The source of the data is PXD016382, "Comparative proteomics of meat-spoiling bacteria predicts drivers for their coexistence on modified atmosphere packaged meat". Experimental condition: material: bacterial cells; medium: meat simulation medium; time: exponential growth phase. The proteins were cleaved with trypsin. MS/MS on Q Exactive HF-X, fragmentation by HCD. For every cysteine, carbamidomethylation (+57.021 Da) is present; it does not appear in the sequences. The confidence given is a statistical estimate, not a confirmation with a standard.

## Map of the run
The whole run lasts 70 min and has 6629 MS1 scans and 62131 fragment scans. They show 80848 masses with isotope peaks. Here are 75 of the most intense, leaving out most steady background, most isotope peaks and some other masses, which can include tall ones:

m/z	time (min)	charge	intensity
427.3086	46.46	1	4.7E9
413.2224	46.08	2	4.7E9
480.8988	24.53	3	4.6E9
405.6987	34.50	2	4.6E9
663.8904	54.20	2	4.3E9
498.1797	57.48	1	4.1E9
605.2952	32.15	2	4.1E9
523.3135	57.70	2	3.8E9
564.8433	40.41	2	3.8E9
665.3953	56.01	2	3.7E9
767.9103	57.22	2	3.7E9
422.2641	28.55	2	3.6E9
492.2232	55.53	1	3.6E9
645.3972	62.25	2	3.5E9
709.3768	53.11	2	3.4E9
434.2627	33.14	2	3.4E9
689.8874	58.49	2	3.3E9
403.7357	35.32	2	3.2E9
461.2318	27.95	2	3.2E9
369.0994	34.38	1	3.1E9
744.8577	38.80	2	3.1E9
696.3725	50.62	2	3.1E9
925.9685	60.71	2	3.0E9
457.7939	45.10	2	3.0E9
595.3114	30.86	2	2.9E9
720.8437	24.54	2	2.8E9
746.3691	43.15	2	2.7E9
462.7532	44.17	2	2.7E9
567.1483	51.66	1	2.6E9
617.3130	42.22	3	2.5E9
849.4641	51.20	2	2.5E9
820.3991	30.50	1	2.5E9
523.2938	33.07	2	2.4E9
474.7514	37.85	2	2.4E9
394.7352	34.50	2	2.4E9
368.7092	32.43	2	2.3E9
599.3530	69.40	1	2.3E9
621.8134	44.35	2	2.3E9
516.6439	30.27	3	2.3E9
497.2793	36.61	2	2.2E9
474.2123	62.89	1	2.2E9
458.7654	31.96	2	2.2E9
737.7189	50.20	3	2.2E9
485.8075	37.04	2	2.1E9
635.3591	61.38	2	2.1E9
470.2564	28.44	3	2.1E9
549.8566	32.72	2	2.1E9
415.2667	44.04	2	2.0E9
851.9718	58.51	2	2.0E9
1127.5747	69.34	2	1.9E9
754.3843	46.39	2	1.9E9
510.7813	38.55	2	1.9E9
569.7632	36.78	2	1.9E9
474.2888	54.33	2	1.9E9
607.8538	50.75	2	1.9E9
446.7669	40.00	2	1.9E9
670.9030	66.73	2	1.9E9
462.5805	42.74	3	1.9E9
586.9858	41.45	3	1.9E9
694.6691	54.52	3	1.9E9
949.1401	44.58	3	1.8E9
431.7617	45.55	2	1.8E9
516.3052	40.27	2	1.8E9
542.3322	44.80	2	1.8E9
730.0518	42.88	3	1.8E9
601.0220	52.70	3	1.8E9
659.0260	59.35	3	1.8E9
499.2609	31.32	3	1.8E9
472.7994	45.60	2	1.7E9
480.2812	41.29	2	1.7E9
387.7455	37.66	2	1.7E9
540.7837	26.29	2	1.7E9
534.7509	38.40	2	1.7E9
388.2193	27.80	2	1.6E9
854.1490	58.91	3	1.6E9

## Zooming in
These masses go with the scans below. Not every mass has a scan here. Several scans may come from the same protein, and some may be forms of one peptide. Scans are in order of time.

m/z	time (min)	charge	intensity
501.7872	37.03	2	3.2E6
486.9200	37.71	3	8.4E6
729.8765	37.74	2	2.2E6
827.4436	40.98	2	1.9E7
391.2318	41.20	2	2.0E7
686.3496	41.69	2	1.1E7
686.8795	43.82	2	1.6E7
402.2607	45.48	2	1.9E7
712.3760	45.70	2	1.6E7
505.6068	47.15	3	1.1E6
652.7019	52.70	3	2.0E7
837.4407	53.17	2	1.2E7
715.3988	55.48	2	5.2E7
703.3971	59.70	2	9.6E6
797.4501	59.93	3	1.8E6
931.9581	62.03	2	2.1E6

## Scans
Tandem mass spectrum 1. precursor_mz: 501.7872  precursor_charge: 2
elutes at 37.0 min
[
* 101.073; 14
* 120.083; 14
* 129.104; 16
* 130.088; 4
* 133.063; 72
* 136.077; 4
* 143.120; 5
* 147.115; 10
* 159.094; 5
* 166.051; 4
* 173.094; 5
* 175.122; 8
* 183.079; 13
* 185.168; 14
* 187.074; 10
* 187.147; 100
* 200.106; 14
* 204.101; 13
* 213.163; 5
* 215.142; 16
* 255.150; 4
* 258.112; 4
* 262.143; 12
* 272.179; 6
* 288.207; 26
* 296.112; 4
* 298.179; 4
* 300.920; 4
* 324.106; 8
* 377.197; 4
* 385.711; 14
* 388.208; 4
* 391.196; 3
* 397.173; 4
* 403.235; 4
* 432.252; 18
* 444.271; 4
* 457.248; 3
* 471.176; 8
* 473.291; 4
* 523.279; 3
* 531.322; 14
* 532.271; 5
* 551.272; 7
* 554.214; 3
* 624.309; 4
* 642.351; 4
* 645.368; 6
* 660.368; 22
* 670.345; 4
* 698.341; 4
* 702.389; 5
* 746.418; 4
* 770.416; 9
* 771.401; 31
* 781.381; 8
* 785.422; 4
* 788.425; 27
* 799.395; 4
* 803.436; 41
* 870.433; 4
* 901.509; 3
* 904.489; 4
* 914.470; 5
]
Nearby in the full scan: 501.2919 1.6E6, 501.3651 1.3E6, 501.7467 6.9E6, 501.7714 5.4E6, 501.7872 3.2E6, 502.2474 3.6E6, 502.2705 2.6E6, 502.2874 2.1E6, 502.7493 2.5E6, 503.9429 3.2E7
Ions assigned:
m/z 147.115: y1 +K
m/z 262.143: y2 +D
m/z 432.252: y4 +GL
m/z 531.322: y5 +V
m/z 660.368: y6 +E
m/z 788.425: y7 +Q
m/z 901.509: y8 +L
m/z 215.142: b2 +TL
m/z 129.104: y1-H2O
m/z 130.088: y1-NH3
m/z 642.351: y6-H2O
m/z 770.416: y7-H2O
m/z 771.401: y7-NH3
m/z 385.711: y7-H2O²⁺
m/z 187.147: a2
m/z 101.073: Imm-Q
Potential peptides:
#1 TLQEVGLDK, probability 90%
Source protein: PBP1A family penicillin-binding protein (RAK27_17680, A0AAW9JUG9)
Probable second peptide in the scan: AQGTLEDLR, 2+, precursor 501.77. Ions: y1 175.122, b2 200.106, y2 288.207, y3 403.235, y5 645.368, y6 746.418, y7 803.436

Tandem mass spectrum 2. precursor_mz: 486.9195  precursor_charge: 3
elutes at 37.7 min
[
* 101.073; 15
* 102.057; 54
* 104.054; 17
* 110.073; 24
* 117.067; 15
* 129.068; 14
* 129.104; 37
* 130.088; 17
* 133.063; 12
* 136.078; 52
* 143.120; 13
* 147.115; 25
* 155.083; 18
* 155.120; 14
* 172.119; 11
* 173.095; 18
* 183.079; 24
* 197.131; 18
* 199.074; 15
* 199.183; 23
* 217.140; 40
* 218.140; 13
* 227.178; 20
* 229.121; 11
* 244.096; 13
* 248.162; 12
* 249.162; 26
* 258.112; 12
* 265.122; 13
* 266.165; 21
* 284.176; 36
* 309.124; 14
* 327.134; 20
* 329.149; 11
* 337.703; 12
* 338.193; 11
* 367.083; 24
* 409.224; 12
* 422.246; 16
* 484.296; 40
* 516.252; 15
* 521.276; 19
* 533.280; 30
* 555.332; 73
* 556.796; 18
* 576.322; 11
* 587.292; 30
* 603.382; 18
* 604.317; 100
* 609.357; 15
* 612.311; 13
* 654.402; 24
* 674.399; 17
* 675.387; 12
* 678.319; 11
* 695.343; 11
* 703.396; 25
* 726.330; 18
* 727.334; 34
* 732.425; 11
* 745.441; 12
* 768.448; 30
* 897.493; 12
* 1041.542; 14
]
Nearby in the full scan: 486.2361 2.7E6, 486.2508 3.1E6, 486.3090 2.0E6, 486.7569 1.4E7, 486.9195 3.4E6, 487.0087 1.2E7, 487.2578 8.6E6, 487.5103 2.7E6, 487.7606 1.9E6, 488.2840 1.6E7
Ions assigned:
m/z 147.115: y1 +K
m/z 248.162: y2 +T
m/z 338.193: y6²⁺
m/z 130.088: y1-NH3
m/z 102.057: a1
m/z 104.054: Imm-M
m/z 110.073: Imm-H
Potential peptides:
#1 ELMSHVSANIETK, probability 90%
Source protein: PBP1A family penicillin-binding protein (RAK27_17680, A0AAW9JUG9)

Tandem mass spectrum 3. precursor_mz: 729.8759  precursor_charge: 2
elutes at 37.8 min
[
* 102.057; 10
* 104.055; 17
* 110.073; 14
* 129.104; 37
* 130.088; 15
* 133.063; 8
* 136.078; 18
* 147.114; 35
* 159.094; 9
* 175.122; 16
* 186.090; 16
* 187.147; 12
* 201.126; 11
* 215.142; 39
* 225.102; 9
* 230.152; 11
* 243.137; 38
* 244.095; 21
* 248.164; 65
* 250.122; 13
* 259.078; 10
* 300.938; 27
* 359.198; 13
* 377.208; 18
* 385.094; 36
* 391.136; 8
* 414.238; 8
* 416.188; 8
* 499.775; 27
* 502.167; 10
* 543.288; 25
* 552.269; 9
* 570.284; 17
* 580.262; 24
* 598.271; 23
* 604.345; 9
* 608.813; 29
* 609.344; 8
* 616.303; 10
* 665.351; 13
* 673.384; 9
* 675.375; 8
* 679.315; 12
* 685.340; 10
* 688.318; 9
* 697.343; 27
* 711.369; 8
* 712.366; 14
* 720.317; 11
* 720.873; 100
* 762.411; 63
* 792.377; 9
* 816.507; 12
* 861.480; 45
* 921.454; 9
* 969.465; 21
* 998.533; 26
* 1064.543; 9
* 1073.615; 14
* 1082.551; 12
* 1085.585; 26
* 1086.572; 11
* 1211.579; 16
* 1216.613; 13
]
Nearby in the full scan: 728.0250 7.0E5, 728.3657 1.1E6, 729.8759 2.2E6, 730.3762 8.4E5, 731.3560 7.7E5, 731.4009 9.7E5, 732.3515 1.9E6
Ions assigned:
m/z 147.114: y1 +K
m/z 248.164: y2 +T
m/z 377.208: y3 +E
m/z 604.345: y5 +NI
m/z 675.375: y6 +A
m/z 762.411: y7 +S
m/z 861.480: y8 +V
m/z 998.533: y9 +H
m/z 499.775: y9²⁺
m/z 1085.585: y10 +S
m/z 543.288: y10²⁺
m/z 1216.613: y11 +M
m/z 608.813: y11²⁺
m/z 665.351: y12²⁺ +L
m/z 243.137: b2 +EL
m/z 598.271: b5 +MSH
m/z 697.343: b6 +V
m/z 969.465: b9 +SAN
m/z 1082.551: b10 +I
m/z 1211.579: b11 +E
m/z 129.104: y1-H2O
m/z 130.088: y1-NH3
m/z 230.152: y2-H2O
m/z 359.198: y3-H2O
m/z 580.262: b5-H2O
m/z 1064.543: b10-H2O
m/z 102.057: a1
m/z 215.142: a2
m/z 720.873: p-H2O²⁺
m/z 186.090: internal AN
m/z 225.102: internal SH
m/z 104.055: Imm-M
m/z 110.073: Imm-H
Potential peptides:
#1 ELMSHVSANIETK, probability 99%
Source protein: PBP1A family penicillin-binding protein (RAK27_17680, A0AAW9JUG9)

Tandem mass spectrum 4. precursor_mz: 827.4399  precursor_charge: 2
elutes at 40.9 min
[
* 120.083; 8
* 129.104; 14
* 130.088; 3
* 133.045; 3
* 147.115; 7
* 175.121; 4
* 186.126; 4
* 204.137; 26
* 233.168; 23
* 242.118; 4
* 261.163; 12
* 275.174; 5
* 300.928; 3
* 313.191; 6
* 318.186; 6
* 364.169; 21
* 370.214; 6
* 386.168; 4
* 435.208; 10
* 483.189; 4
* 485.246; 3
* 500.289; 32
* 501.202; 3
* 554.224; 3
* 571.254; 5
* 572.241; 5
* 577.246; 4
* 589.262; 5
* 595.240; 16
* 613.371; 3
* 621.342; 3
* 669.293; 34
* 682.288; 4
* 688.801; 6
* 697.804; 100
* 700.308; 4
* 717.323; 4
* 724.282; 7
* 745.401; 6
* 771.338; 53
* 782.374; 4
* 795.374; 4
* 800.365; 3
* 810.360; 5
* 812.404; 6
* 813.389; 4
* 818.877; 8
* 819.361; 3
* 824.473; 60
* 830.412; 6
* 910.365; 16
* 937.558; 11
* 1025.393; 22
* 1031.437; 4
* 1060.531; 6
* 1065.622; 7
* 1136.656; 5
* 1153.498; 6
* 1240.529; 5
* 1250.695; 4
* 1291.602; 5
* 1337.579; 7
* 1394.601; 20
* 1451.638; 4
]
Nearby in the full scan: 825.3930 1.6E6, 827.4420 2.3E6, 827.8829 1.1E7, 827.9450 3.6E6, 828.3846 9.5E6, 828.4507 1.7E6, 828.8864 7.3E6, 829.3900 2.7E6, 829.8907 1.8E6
Ions assigned:
m/z 147.115: y1 +K
m/z 204.137: y2 +G
m/z 275.174: y3 +A
m/z 500.289: y5 +PQ
m/z 613.371: y6 +L
m/z 824.473: y8 +PN
m/z 937.558: y9 +I
m/z 1065.622: y10 +Q
m/z 1136.656: y11 +A
m/z 1250.695: y12 +N
m/z 589.262: b7
m/z 717.323: b8 +Q
m/z 830.412: b9 +I
m/z 129.104: y1-H2O
m/z 130.088: y1-NH3
m/z 186.126: y2-H2O
m/z 386.168: b5-H2O
m/z 501.202: b6-NH3
m/z 571.254: b7-H2O
m/z 572.241: b7-NH3
m/z 812.404: b9-H2O
m/z 813.389: b9-NH3
m/z 313.191: internal AQI
m/z 621.342: internal PNLPQA
Potential peptides:
#1 SGTGTNAQIPNLPQAGK, probability 99%
Source protein: PBP1A family penicillin-binding protein (RAK27_17680, A0AAW9JUG9)

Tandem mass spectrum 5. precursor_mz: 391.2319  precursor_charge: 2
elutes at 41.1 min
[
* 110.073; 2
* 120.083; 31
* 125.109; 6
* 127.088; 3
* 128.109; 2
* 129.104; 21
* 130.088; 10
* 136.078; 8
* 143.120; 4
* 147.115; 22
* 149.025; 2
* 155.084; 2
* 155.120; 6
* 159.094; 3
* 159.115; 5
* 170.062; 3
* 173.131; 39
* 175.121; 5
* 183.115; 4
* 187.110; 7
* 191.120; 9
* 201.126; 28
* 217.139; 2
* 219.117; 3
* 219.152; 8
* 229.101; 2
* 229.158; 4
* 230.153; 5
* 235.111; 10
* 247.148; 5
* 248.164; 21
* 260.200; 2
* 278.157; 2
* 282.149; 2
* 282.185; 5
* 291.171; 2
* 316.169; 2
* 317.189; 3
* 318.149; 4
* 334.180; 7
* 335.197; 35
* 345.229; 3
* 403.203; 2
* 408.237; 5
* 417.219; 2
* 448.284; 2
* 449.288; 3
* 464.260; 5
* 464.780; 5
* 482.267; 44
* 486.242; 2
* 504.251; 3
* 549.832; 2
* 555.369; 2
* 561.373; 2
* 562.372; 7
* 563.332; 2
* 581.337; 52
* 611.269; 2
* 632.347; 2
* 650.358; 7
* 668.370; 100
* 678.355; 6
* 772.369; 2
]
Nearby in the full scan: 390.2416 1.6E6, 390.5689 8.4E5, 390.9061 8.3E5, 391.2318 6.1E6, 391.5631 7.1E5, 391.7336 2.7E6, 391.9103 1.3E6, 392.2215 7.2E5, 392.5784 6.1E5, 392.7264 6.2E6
Ions assigned:
m/z 147.115: y1 +K
m/z 248.164: y2 +T
m/z 335.197: y3 +S
m/z 482.267: y4 +F
m/z 581.337: y5 +V
m/z 291.171: y5²⁺
m/z 668.370: y6 +S
m/z 201.126: b2 +LS
m/z 129.104: y1-H2O
m/z 130.088: y1-NH3
m/z 230.153: y2-H2O
m/z 317.189: y3-H2O
m/z 464.260: y4-H2O
m/z 563.332: y5-H2O
m/z 650.358: y6-H2O
m/z 183.115: b2-H2O
m/z 282.185: b3-H2O
m/z 173.131: a2
m/z 159.115: internal SV-CO
m/z 187.110: internal SV
m/z 219.152: internal VF-CO
m/z 235.111: internal FS
m/z 247.148: internal VF
m/z 316.169: internal SVF-H2O
m/z 334.180: internal SVF
m/z 120.083: Imm-F
Potential peptides:
#1 LSVFSTK, probability 98%
Source protein: PBP1A family penicillin-binding protein (RAK27_17680, A0AAW9JUG9)

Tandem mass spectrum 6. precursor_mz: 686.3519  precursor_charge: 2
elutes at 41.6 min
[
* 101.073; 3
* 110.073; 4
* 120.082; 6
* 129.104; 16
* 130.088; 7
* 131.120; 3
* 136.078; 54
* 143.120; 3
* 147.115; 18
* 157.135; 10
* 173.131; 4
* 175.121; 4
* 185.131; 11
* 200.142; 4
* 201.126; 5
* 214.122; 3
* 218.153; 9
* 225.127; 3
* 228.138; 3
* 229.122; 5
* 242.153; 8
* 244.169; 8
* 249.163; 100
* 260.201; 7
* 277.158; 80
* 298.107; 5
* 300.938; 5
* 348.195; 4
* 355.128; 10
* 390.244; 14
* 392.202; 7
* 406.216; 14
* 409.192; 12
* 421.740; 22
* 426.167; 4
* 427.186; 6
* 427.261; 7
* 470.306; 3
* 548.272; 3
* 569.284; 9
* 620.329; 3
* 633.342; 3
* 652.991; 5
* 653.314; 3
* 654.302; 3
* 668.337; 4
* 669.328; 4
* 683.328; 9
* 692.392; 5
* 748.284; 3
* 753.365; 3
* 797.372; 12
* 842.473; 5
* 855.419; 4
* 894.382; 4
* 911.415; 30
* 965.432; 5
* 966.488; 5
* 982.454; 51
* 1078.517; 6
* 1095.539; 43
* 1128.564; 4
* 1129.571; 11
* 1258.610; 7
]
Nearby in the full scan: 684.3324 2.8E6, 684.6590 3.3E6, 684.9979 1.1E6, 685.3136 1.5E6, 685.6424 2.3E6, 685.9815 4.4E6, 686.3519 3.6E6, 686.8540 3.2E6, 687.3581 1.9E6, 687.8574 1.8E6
Ions assigned:
m/z 147.115: y1 +K
m/z 218.153: y2 +A
m/z 406.216: y4 +GM
m/z 569.284: y5 +Y
m/z 683.328: y6 +N
m/z 797.372: y7 +N
m/z 911.415: y8 +N
m/z 982.454: y9 +A
m/z 1095.539: y10 +L
m/z 548.272: y10²⁺
m/z 1258.610: y11 +Y
m/z 277.158: b2 +IY
m/z 390.244: b3 +L
m/z 966.488: b8
m/z 129.104: y1-H2O
m/z 130.088: y1-NH3
m/z 200.142: y2-H2O
m/z 201.126: y2-NH3
m/z 894.382: y8-NH3
m/z 965.432: y9-NH3
m/z 1078.517: y10-NH3
m/z 249.163: a2
m/z 157.135: internal LA-CO
m/z 185.131: internal LA
m/z 348.195: internal YLA
m/z 136.078: Imm-Y
Potential peptides:
#1 IYLANNNYGMAK, probability 99%
Source protein: PBP1A family penicillin-binding protein (RAK27_17680, A0AAW9JUG9)

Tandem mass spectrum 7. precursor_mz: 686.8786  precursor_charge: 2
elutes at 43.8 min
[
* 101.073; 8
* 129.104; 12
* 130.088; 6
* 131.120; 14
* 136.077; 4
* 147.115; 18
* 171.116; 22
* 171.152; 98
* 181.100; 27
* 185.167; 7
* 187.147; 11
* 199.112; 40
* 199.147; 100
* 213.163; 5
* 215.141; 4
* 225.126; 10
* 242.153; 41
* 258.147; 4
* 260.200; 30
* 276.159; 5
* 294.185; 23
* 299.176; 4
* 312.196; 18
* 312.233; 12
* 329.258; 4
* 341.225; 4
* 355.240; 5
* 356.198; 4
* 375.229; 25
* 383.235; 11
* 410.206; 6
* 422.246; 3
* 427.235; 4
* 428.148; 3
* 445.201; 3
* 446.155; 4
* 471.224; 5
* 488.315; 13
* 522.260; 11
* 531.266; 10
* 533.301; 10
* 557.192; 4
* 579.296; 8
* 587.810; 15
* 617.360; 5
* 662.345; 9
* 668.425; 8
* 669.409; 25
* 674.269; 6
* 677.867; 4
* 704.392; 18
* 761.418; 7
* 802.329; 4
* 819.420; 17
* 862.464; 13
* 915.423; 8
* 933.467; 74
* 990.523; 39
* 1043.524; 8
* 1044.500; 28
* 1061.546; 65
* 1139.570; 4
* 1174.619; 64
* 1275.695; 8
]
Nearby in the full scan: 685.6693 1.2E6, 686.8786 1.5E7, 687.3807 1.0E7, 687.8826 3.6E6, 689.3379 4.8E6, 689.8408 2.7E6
Ions assigned:
m/z 147.115: y1 +K
m/z 260.200: y2 +L
m/z 375.229: y3 +D
m/z 488.315: y4 +I
m/z 617.360: y5 +E
m/z 704.392: y6 +S
m/z 819.420: y7 +D
m/z 933.467: y8 +N
m/z 531.266: y9²⁺ +Q
m/z 1174.619: y10 +L
m/z 587.810: y10²⁺
m/z 199.147: b2 +VV
m/z 312.233: b3 +L
m/z 129.104: y1-H2O
m/z 130.088: y1-NH3
m/z 1043.524: y9-H2O
m/z 1044.500: y9-NH3
m/z 522.260: y9-H2O²⁺
m/z 579.296: y10-NH3²⁺
m/z 171.152: a2
m/z 677.867: p-H2O²⁺
m/z 185.167: internal VL-CO
m/z 213.163: internal VL
m/z 242.153: internal LQ
m/z 341.225: internal VLQ
m/z 356.198: internal LQN
m/z 445.201: internal DSEI
m/z 446.155: internal NDSE
m/z 471.224: internal LQND
m/z 101.073: Imm-Q
Potential peptides:
#1 VVLQNDSEIDLK, probability 99%
Source protein: PBP1A family penicillin-binding protein (RAK27_17680, A0AAW9JUG9)

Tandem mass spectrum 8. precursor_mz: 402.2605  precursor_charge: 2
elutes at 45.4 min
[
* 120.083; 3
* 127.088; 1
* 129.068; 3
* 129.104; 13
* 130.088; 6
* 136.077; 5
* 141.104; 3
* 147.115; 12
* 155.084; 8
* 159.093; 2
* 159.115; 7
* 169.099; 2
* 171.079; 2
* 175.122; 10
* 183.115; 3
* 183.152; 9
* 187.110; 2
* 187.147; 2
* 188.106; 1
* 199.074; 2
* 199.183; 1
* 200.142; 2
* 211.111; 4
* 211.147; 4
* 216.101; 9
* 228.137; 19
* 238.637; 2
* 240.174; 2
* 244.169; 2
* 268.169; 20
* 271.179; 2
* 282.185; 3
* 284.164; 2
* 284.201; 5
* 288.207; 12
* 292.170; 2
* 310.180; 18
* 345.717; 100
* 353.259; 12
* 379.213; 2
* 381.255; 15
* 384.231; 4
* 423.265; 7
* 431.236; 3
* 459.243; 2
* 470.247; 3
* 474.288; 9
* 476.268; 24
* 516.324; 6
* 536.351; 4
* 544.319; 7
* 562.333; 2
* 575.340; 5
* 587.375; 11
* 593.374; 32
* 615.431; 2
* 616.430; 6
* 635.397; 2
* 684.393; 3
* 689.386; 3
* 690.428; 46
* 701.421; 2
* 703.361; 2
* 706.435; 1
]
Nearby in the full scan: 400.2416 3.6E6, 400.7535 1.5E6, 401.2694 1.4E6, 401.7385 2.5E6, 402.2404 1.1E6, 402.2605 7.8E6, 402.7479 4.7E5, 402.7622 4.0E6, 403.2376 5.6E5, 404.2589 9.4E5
Ions assigned:
m/z 147.115: y1 +K
m/z 310.180: y2 +Y
m/z 423.265: y3 +I
m/z 536.351: y4 +L
m/z 593.374: y5 +G
m/z 690.428: y6 +P
m/z 345.717: y6²⁺
m/z 211.147: b2 +LP
m/z 268.169: b3 +G
m/z 381.255: b4 +L
m/z 129.104: y1-H2O
m/z 130.088: y1-NH3
m/z 292.170: y2-H2O
m/z 183.152: a2
m/z 240.174: a3
m/z 353.259: a4
m/z 127.088: internal PG-CO
m/z 155.084: internal PG
m/z 284.201: internal GLI
m/z 544.319: internal PGLIY
m/z 136.077: Imm-Y
Potential peptides:
#1 LPGLIYK, probability 99%
Source protein: PBP1A family penicillin-binding protein (RAK27_17680, A0AAW9JUG9)

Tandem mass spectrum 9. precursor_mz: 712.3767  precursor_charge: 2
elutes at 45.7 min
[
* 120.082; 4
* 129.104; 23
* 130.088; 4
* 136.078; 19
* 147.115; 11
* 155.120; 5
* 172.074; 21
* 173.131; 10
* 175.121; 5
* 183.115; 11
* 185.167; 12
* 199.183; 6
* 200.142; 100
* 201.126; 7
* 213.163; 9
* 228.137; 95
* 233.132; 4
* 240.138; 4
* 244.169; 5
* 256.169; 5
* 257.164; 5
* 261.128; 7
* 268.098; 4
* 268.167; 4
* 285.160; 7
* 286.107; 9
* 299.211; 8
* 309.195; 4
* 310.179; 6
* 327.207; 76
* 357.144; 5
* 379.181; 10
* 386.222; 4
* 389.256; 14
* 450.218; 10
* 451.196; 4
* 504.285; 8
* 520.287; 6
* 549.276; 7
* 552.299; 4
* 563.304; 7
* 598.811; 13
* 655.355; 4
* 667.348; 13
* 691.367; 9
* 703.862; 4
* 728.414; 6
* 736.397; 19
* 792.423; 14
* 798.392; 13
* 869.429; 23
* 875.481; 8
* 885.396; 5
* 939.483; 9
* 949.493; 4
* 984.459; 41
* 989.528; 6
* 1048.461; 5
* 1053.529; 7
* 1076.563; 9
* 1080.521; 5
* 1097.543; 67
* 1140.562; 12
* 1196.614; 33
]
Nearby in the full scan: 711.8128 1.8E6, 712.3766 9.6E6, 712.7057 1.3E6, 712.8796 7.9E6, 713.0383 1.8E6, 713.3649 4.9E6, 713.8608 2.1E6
Ions assigned:
m/z 147.115: y1 +K
m/z 389.256: y3 +NK
m/z 504.285: y4 +D
m/z 667.348: y5 +Y
m/z 798.392: y6 +M
m/z 869.429: y7 +A
m/z 984.459: y8 +D
m/z 1097.543: y9 +L
m/z 549.276: y9²⁺
m/z 1196.614: y10 +V
m/z 598.811: y10²⁺
m/z 655.355: y11²⁺ +L
m/z 228.137: b2 +NL
m/z 327.207: b3 +V
m/z 129.104: y1-H2O
m/z 130.088: y1-NH3
m/z 1080.521: y9-NH3
m/z 309.195: b3-H2O
m/z 310.179: b3-NH3
m/z 200.142: a2
m/z 299.211: a3
m/z 703.862: p-NH3²⁺
m/z 185.167: internal LV-CO
m/z 213.163: internal LV
m/z 136.078: Imm-Y
Potential peptides:
#1 NLVLDAMYDNKK, probability 99%
Source protein: PBP1A family penicillin-binding protein (RAK27_17680, A0AAW9JUG9)
Probable second peptide in the scan: GNISNFTQLAGM[+15.9949]R, 2+, precursor 712.86. Ions: b2 172.074, y1 175.121, b3 285.160, y3 379.181, y4 450.218, y5 563.304, y6 691.367, y8 939.483, y9 1053.529, y10 1140.562

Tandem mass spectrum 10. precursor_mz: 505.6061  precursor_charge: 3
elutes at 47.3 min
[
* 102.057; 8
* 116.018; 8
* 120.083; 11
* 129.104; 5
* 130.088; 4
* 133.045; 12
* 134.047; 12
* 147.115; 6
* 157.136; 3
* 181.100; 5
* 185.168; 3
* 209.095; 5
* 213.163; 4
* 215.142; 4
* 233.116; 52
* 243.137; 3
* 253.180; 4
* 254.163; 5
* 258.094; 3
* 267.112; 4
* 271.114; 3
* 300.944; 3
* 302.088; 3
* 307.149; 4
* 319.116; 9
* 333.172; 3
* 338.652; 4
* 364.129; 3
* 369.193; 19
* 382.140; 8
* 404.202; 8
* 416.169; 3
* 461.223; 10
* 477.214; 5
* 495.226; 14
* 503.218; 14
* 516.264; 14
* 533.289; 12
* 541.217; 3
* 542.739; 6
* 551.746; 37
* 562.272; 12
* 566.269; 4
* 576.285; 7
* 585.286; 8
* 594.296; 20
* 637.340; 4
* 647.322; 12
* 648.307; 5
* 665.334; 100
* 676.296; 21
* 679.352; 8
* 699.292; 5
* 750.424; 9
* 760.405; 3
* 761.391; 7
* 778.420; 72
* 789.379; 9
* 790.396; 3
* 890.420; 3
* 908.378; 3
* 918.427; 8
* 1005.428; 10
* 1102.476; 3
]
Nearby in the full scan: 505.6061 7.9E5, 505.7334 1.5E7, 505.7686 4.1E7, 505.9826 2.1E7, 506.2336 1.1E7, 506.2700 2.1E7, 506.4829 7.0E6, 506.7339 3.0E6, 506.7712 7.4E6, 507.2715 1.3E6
Ions assigned: no ion series assigned
Potential peptides: unassigned

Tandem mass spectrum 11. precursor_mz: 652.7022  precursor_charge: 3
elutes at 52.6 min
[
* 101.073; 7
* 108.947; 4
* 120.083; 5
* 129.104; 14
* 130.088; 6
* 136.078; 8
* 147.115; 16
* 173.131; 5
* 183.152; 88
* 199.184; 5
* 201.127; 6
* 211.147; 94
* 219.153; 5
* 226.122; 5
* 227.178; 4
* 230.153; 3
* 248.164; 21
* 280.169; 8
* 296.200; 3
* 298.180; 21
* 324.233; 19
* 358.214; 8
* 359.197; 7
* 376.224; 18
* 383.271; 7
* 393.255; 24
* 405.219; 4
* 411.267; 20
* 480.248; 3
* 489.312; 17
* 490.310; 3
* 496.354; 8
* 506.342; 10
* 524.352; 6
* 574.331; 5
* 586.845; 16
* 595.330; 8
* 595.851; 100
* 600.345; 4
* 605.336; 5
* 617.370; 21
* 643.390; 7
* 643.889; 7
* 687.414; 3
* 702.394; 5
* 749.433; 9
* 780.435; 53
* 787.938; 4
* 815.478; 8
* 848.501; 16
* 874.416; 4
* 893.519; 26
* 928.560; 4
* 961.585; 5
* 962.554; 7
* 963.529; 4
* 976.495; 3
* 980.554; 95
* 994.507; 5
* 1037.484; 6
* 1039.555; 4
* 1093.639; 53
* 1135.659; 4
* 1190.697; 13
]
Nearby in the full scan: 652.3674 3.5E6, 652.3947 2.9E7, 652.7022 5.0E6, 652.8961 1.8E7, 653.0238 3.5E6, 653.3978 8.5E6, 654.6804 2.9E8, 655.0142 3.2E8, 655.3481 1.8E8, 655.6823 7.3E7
Ions assigned:
m/z 147.115: y1 +K
m/z 393.255: y3 +FV
m/z 506.342: y4 +L
m/z 749.433: y6 +NE
m/z 848.501: y7 +V
m/z 961.585: y8 +I
m/z 1135.659: y10 +SS
m/z 595.330: b6
m/z 994.507: b10
m/z 129.104: y1-H2O
m/z 130.088: y1-NH3
m/z 489.312: y4-NH3
m/z 617.370: y5-H2O
m/z 976.495: b10-H2O
m/z 101.073: Imm-Q
m/z 120.083: Imm-F
Potential peptides:
#1 KPGPNTPQSSIVNELFVK via the M+1 peak, probability 90%
Source protein: PBP1A family penicillin-binding protein (RAK27_17680, A0AAW9JUG9)

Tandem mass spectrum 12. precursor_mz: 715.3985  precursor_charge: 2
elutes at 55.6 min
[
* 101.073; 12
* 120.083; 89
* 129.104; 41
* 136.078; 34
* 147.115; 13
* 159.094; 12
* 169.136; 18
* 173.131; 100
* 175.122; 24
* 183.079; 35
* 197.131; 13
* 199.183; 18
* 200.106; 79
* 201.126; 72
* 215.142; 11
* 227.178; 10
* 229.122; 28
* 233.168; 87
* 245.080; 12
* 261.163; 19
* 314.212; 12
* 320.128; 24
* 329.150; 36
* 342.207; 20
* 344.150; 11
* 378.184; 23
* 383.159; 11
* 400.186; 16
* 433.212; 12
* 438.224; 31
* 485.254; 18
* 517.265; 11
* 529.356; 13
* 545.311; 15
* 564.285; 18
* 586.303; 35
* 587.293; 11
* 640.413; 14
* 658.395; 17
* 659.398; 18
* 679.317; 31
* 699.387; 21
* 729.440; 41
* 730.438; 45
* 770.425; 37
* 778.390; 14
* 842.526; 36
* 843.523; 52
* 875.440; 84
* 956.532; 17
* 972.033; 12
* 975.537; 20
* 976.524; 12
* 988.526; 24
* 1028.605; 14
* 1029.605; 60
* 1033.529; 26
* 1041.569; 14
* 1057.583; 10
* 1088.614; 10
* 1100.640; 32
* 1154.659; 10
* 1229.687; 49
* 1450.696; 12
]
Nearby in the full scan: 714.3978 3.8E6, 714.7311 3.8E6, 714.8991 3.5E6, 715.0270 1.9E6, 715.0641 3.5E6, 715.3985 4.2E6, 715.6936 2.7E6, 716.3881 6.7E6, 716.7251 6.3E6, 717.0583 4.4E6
Ions assigned:
m/z 175.122: y1 +R
m/z 545.311: y4 +QLE
m/z 658.395: y5 +I
m/z 729.440: y6 +A
m/z 842.526: y7 +L
m/z 1028.605: y8 +W
m/z 200.106: b2 +AQ
m/z 329.150: b3 +E
m/z 400.186: b4 +A
m/z 183.079: b2-NH3
m/z 383.159: b4-NH3
m/z 101.073: Imm-Q
m/z 159.094: Imm-W
m/z 659.398: y5+i
m/z 730.438: y6+i
m/z 843.523: y7+i
m/z 1029.605: y8+i
Potential peptides:
#1 AQEAWLAIQLER via the M+2 peak, probability 99%
Source protein: PBP1A family penicillin-binding protein (RAK27_17680, A0AAW9JUG9)

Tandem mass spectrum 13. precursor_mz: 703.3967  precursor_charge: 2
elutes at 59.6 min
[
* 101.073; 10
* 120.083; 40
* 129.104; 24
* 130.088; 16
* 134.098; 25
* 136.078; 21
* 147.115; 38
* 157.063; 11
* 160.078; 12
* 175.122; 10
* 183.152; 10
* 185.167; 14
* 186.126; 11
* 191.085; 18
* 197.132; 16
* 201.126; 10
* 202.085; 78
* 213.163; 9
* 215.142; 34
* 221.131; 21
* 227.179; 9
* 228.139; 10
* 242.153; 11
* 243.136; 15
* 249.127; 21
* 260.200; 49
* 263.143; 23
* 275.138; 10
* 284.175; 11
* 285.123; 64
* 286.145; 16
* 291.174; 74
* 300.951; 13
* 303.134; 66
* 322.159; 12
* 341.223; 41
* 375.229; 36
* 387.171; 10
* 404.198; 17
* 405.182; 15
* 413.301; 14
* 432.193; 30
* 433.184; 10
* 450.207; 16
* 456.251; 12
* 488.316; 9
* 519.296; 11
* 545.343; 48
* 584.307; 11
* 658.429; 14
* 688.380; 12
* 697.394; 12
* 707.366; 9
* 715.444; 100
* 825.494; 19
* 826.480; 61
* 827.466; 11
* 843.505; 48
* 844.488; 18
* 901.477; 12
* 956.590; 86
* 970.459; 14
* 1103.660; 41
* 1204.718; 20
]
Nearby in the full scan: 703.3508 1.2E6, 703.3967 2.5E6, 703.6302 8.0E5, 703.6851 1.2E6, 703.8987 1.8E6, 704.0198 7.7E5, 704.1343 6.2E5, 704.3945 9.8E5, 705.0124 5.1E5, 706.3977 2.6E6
Ions assigned:
m/z 147.115: y1 +K
m/z 260.200: y2 +I
m/z 375.229: y3 +D
m/z 488.316: y4 +I
m/z 715.444: y7 +GLG
m/z 843.505: y8 +Q
m/z 956.590: y9 +L
m/z 1103.660: y10 +F
m/z 1204.718: y11 +T
m/z 202.085: b2 +SN
m/z 303.134: b3 +T
m/z 450.207: b4 +F
m/z 129.104: y1-H2O
m/z 130.088: y1-NH3
m/z 825.494: y8-H2O
m/z 826.480: y8-NH3
m/z 285.123: b3-H2O
m/z 432.193: b4-H2O
m/z 275.138: a3
m/z 221.131: internal TF-CO
m/z 228.139: internal GLG
m/z 242.153: internal LQ
m/z 249.127: internal TF
m/z 286.145: internal GID
m/z 341.223: internal GLGI
m/z 101.073: Imm-Q
m/z 120.083: Imm-F
Potential peptides:
#1 SNTFLQGLGIDIK, probability 99%
Source protein: PBP1A family penicillin-binding protein (RAK27_17680, A0AAW9JUG9)

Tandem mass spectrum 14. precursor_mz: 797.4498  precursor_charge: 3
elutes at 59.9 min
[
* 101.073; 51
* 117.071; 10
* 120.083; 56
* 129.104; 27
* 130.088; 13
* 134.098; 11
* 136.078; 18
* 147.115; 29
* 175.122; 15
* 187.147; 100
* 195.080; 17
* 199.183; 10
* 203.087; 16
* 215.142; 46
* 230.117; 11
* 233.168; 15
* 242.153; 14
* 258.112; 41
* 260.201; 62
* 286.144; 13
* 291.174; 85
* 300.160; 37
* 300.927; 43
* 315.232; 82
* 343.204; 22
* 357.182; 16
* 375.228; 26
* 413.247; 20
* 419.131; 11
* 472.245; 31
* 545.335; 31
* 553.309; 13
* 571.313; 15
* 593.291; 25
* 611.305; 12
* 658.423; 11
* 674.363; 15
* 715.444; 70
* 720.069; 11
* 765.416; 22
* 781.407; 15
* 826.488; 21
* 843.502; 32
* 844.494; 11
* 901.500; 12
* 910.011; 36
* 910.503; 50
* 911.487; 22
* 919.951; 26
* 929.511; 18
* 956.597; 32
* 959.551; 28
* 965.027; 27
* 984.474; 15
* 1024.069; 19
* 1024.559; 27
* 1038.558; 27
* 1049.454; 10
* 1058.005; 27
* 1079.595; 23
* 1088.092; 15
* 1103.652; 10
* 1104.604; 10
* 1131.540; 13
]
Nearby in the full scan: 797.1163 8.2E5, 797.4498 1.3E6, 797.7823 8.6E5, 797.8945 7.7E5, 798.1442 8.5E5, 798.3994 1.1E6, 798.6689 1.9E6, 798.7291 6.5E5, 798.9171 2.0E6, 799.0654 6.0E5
Ions assigned:
m/z 147.115: y1 +K
m/z 260.201: y2 +I
m/z 375.228: y3 +D
m/z 545.335: y5 +GI
m/z 658.423: y6 +L
m/z 715.444: y7 +G
m/z 843.502: y8 +Q
m/z 956.597: y9 +L
m/z 1103.652: y10 +F
m/z 910.011: y17²⁺
m/z 959.551: y18²⁺ +V
m/z 1024.069: y19²⁺ +E
m/z 1088.092: y20²⁺ +Q
m/z 215.142: b2 +TL
m/z 343.204: b3 +Q
m/z 472.245: b4 +E
m/z 571.313: b5 +V
m/z 129.104: y1-H2O
m/z 130.088: y1-NH3
m/z 826.488: y8-NH3
m/z 413.247: y8-H2O²⁺
m/z 901.500: y17-NH3²⁺
m/z 1079.595: y20-NH3²⁺
m/z 553.309: b5-H2O
m/z 611.305: b6-NH3
m/z 765.416: b14-NH3²⁺
m/z 187.147: a2
m/z 230.117: internal QE-CO
m/z 242.153: internal LQ
m/z 258.112: internal QE
m/z 286.144: internal EVG
m/z 357.182: internal QEV
m/z 101.073: Imm-Q
m/z 120.083: Imm-F
Potential peptides:
#1 TLQEVGLDKSNTFLQGLGIDIK via the M+1 peak, probability 99%
Source protein: PBP1A family penicillin-binding protein (RAK27_17680, A0AAW9JUG9)

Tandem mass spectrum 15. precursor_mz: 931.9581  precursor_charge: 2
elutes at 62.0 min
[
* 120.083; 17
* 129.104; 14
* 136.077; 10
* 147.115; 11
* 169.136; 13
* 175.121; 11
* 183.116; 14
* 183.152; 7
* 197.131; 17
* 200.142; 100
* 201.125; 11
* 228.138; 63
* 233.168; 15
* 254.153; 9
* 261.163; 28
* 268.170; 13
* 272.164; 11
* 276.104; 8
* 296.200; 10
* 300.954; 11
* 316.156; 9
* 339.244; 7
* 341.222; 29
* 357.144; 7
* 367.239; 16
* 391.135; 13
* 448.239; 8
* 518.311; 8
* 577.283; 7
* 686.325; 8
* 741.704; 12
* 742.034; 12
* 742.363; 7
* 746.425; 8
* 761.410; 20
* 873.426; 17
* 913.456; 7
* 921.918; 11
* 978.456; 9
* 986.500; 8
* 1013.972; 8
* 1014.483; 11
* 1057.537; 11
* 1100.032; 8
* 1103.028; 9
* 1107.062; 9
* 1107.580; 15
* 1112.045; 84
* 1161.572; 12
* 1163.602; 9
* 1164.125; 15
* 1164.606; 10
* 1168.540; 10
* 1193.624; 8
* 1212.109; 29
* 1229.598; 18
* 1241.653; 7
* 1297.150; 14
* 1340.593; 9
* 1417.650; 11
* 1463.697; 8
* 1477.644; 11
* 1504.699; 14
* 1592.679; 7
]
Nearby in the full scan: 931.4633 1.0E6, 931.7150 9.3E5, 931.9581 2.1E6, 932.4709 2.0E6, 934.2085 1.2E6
Ions assigned:
m/z 147.115: y1 +K
m/z 1193.624: y10
m/z 357.144: b4-H2O
m/z 136.077: Imm-Y
Potential peptides:
#1 DSTAYMMTDMLKDVIK via the M+1 peak, probability 55%
#2 something unlisted, probability 45%
Source protein: PBP1A family penicillin-binding protein (RAK27_17680, A0AAW9JUG9), if the peptide is right

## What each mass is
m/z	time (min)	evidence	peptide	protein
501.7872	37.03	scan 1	TLQEVGLDK	PBP1A family penicillin-binding protein (A0AAW9JUG9)
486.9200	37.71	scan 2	ELMSHVSANIETK	PBP1A family penicillin-binding protein (A0AAW9JUG9)
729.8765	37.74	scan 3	ELMSHVSANIETK	PBP1A family penicillin-binding protein (A0AAW9JUG9)
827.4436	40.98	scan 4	SGTGTNAQIPNLPQAGK	PBP1A family penicillin-binding protein (A0AAW9JUG9)
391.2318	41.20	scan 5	LSVFSTK	PBP1A family penicillin-binding protein (A0AAW9JUG9)
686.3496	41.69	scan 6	IYLANNNYGMAK	PBP1A family penicillin-binding protein (A0AAW9JUG9)
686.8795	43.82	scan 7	VVLQNDSEIDLK	PBP1A family penicillin-binding protein (A0AAW9JUG9)
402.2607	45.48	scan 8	LPGLIYK	PBP1A family penicillin-binding protein (A0AAW9JUG9)
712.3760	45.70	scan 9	NLVLDAMYDNKK	PBP1A family penicillin-binding protein (A0AAW9JUG9)
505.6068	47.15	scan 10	unassigned	-
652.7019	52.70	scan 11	KPGPNTPQSSIVNELFVK via the M+1 peak	PBP1A family penicillin-binding protein (A0AAW9JUG9)
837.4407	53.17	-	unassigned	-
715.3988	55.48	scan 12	AQEAWLAIQLER via the M+2 peak	PBP1A family penicillin-binding protein (A0AAW9JUG9)
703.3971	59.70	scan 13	SNTFLQGLGIDIK	PBP1A family penicillin-binding protein (A0AAW9JUG9)
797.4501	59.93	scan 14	TLQEVGLDKSNTFLQGLGIDIK via the M+1 peak	PBP1A family penicillin-binding protein (A0AAW9JUG9)
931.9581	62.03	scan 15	DSTAYMMTDMLKDVIK via the M+1 peak (uncertain)	PBP1A family penicillin-binding protein (A0AAW9JUG9), if the peptide is right

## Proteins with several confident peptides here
- Scans 1, 2, 3, 4, 5, 6, 7, 8, 9, 11, 12, 13 and 14: 12 peptides of PBP1A family penicillin-binding protein (RAK27_17680, A0AAW9JUG9). These scans cover residues 157-163, 173-184, 199-210, 255-266, 457-478, 524-535, 560-576, 632-651 and 673-690 of its 878 residues. Scan 15 may belong here too.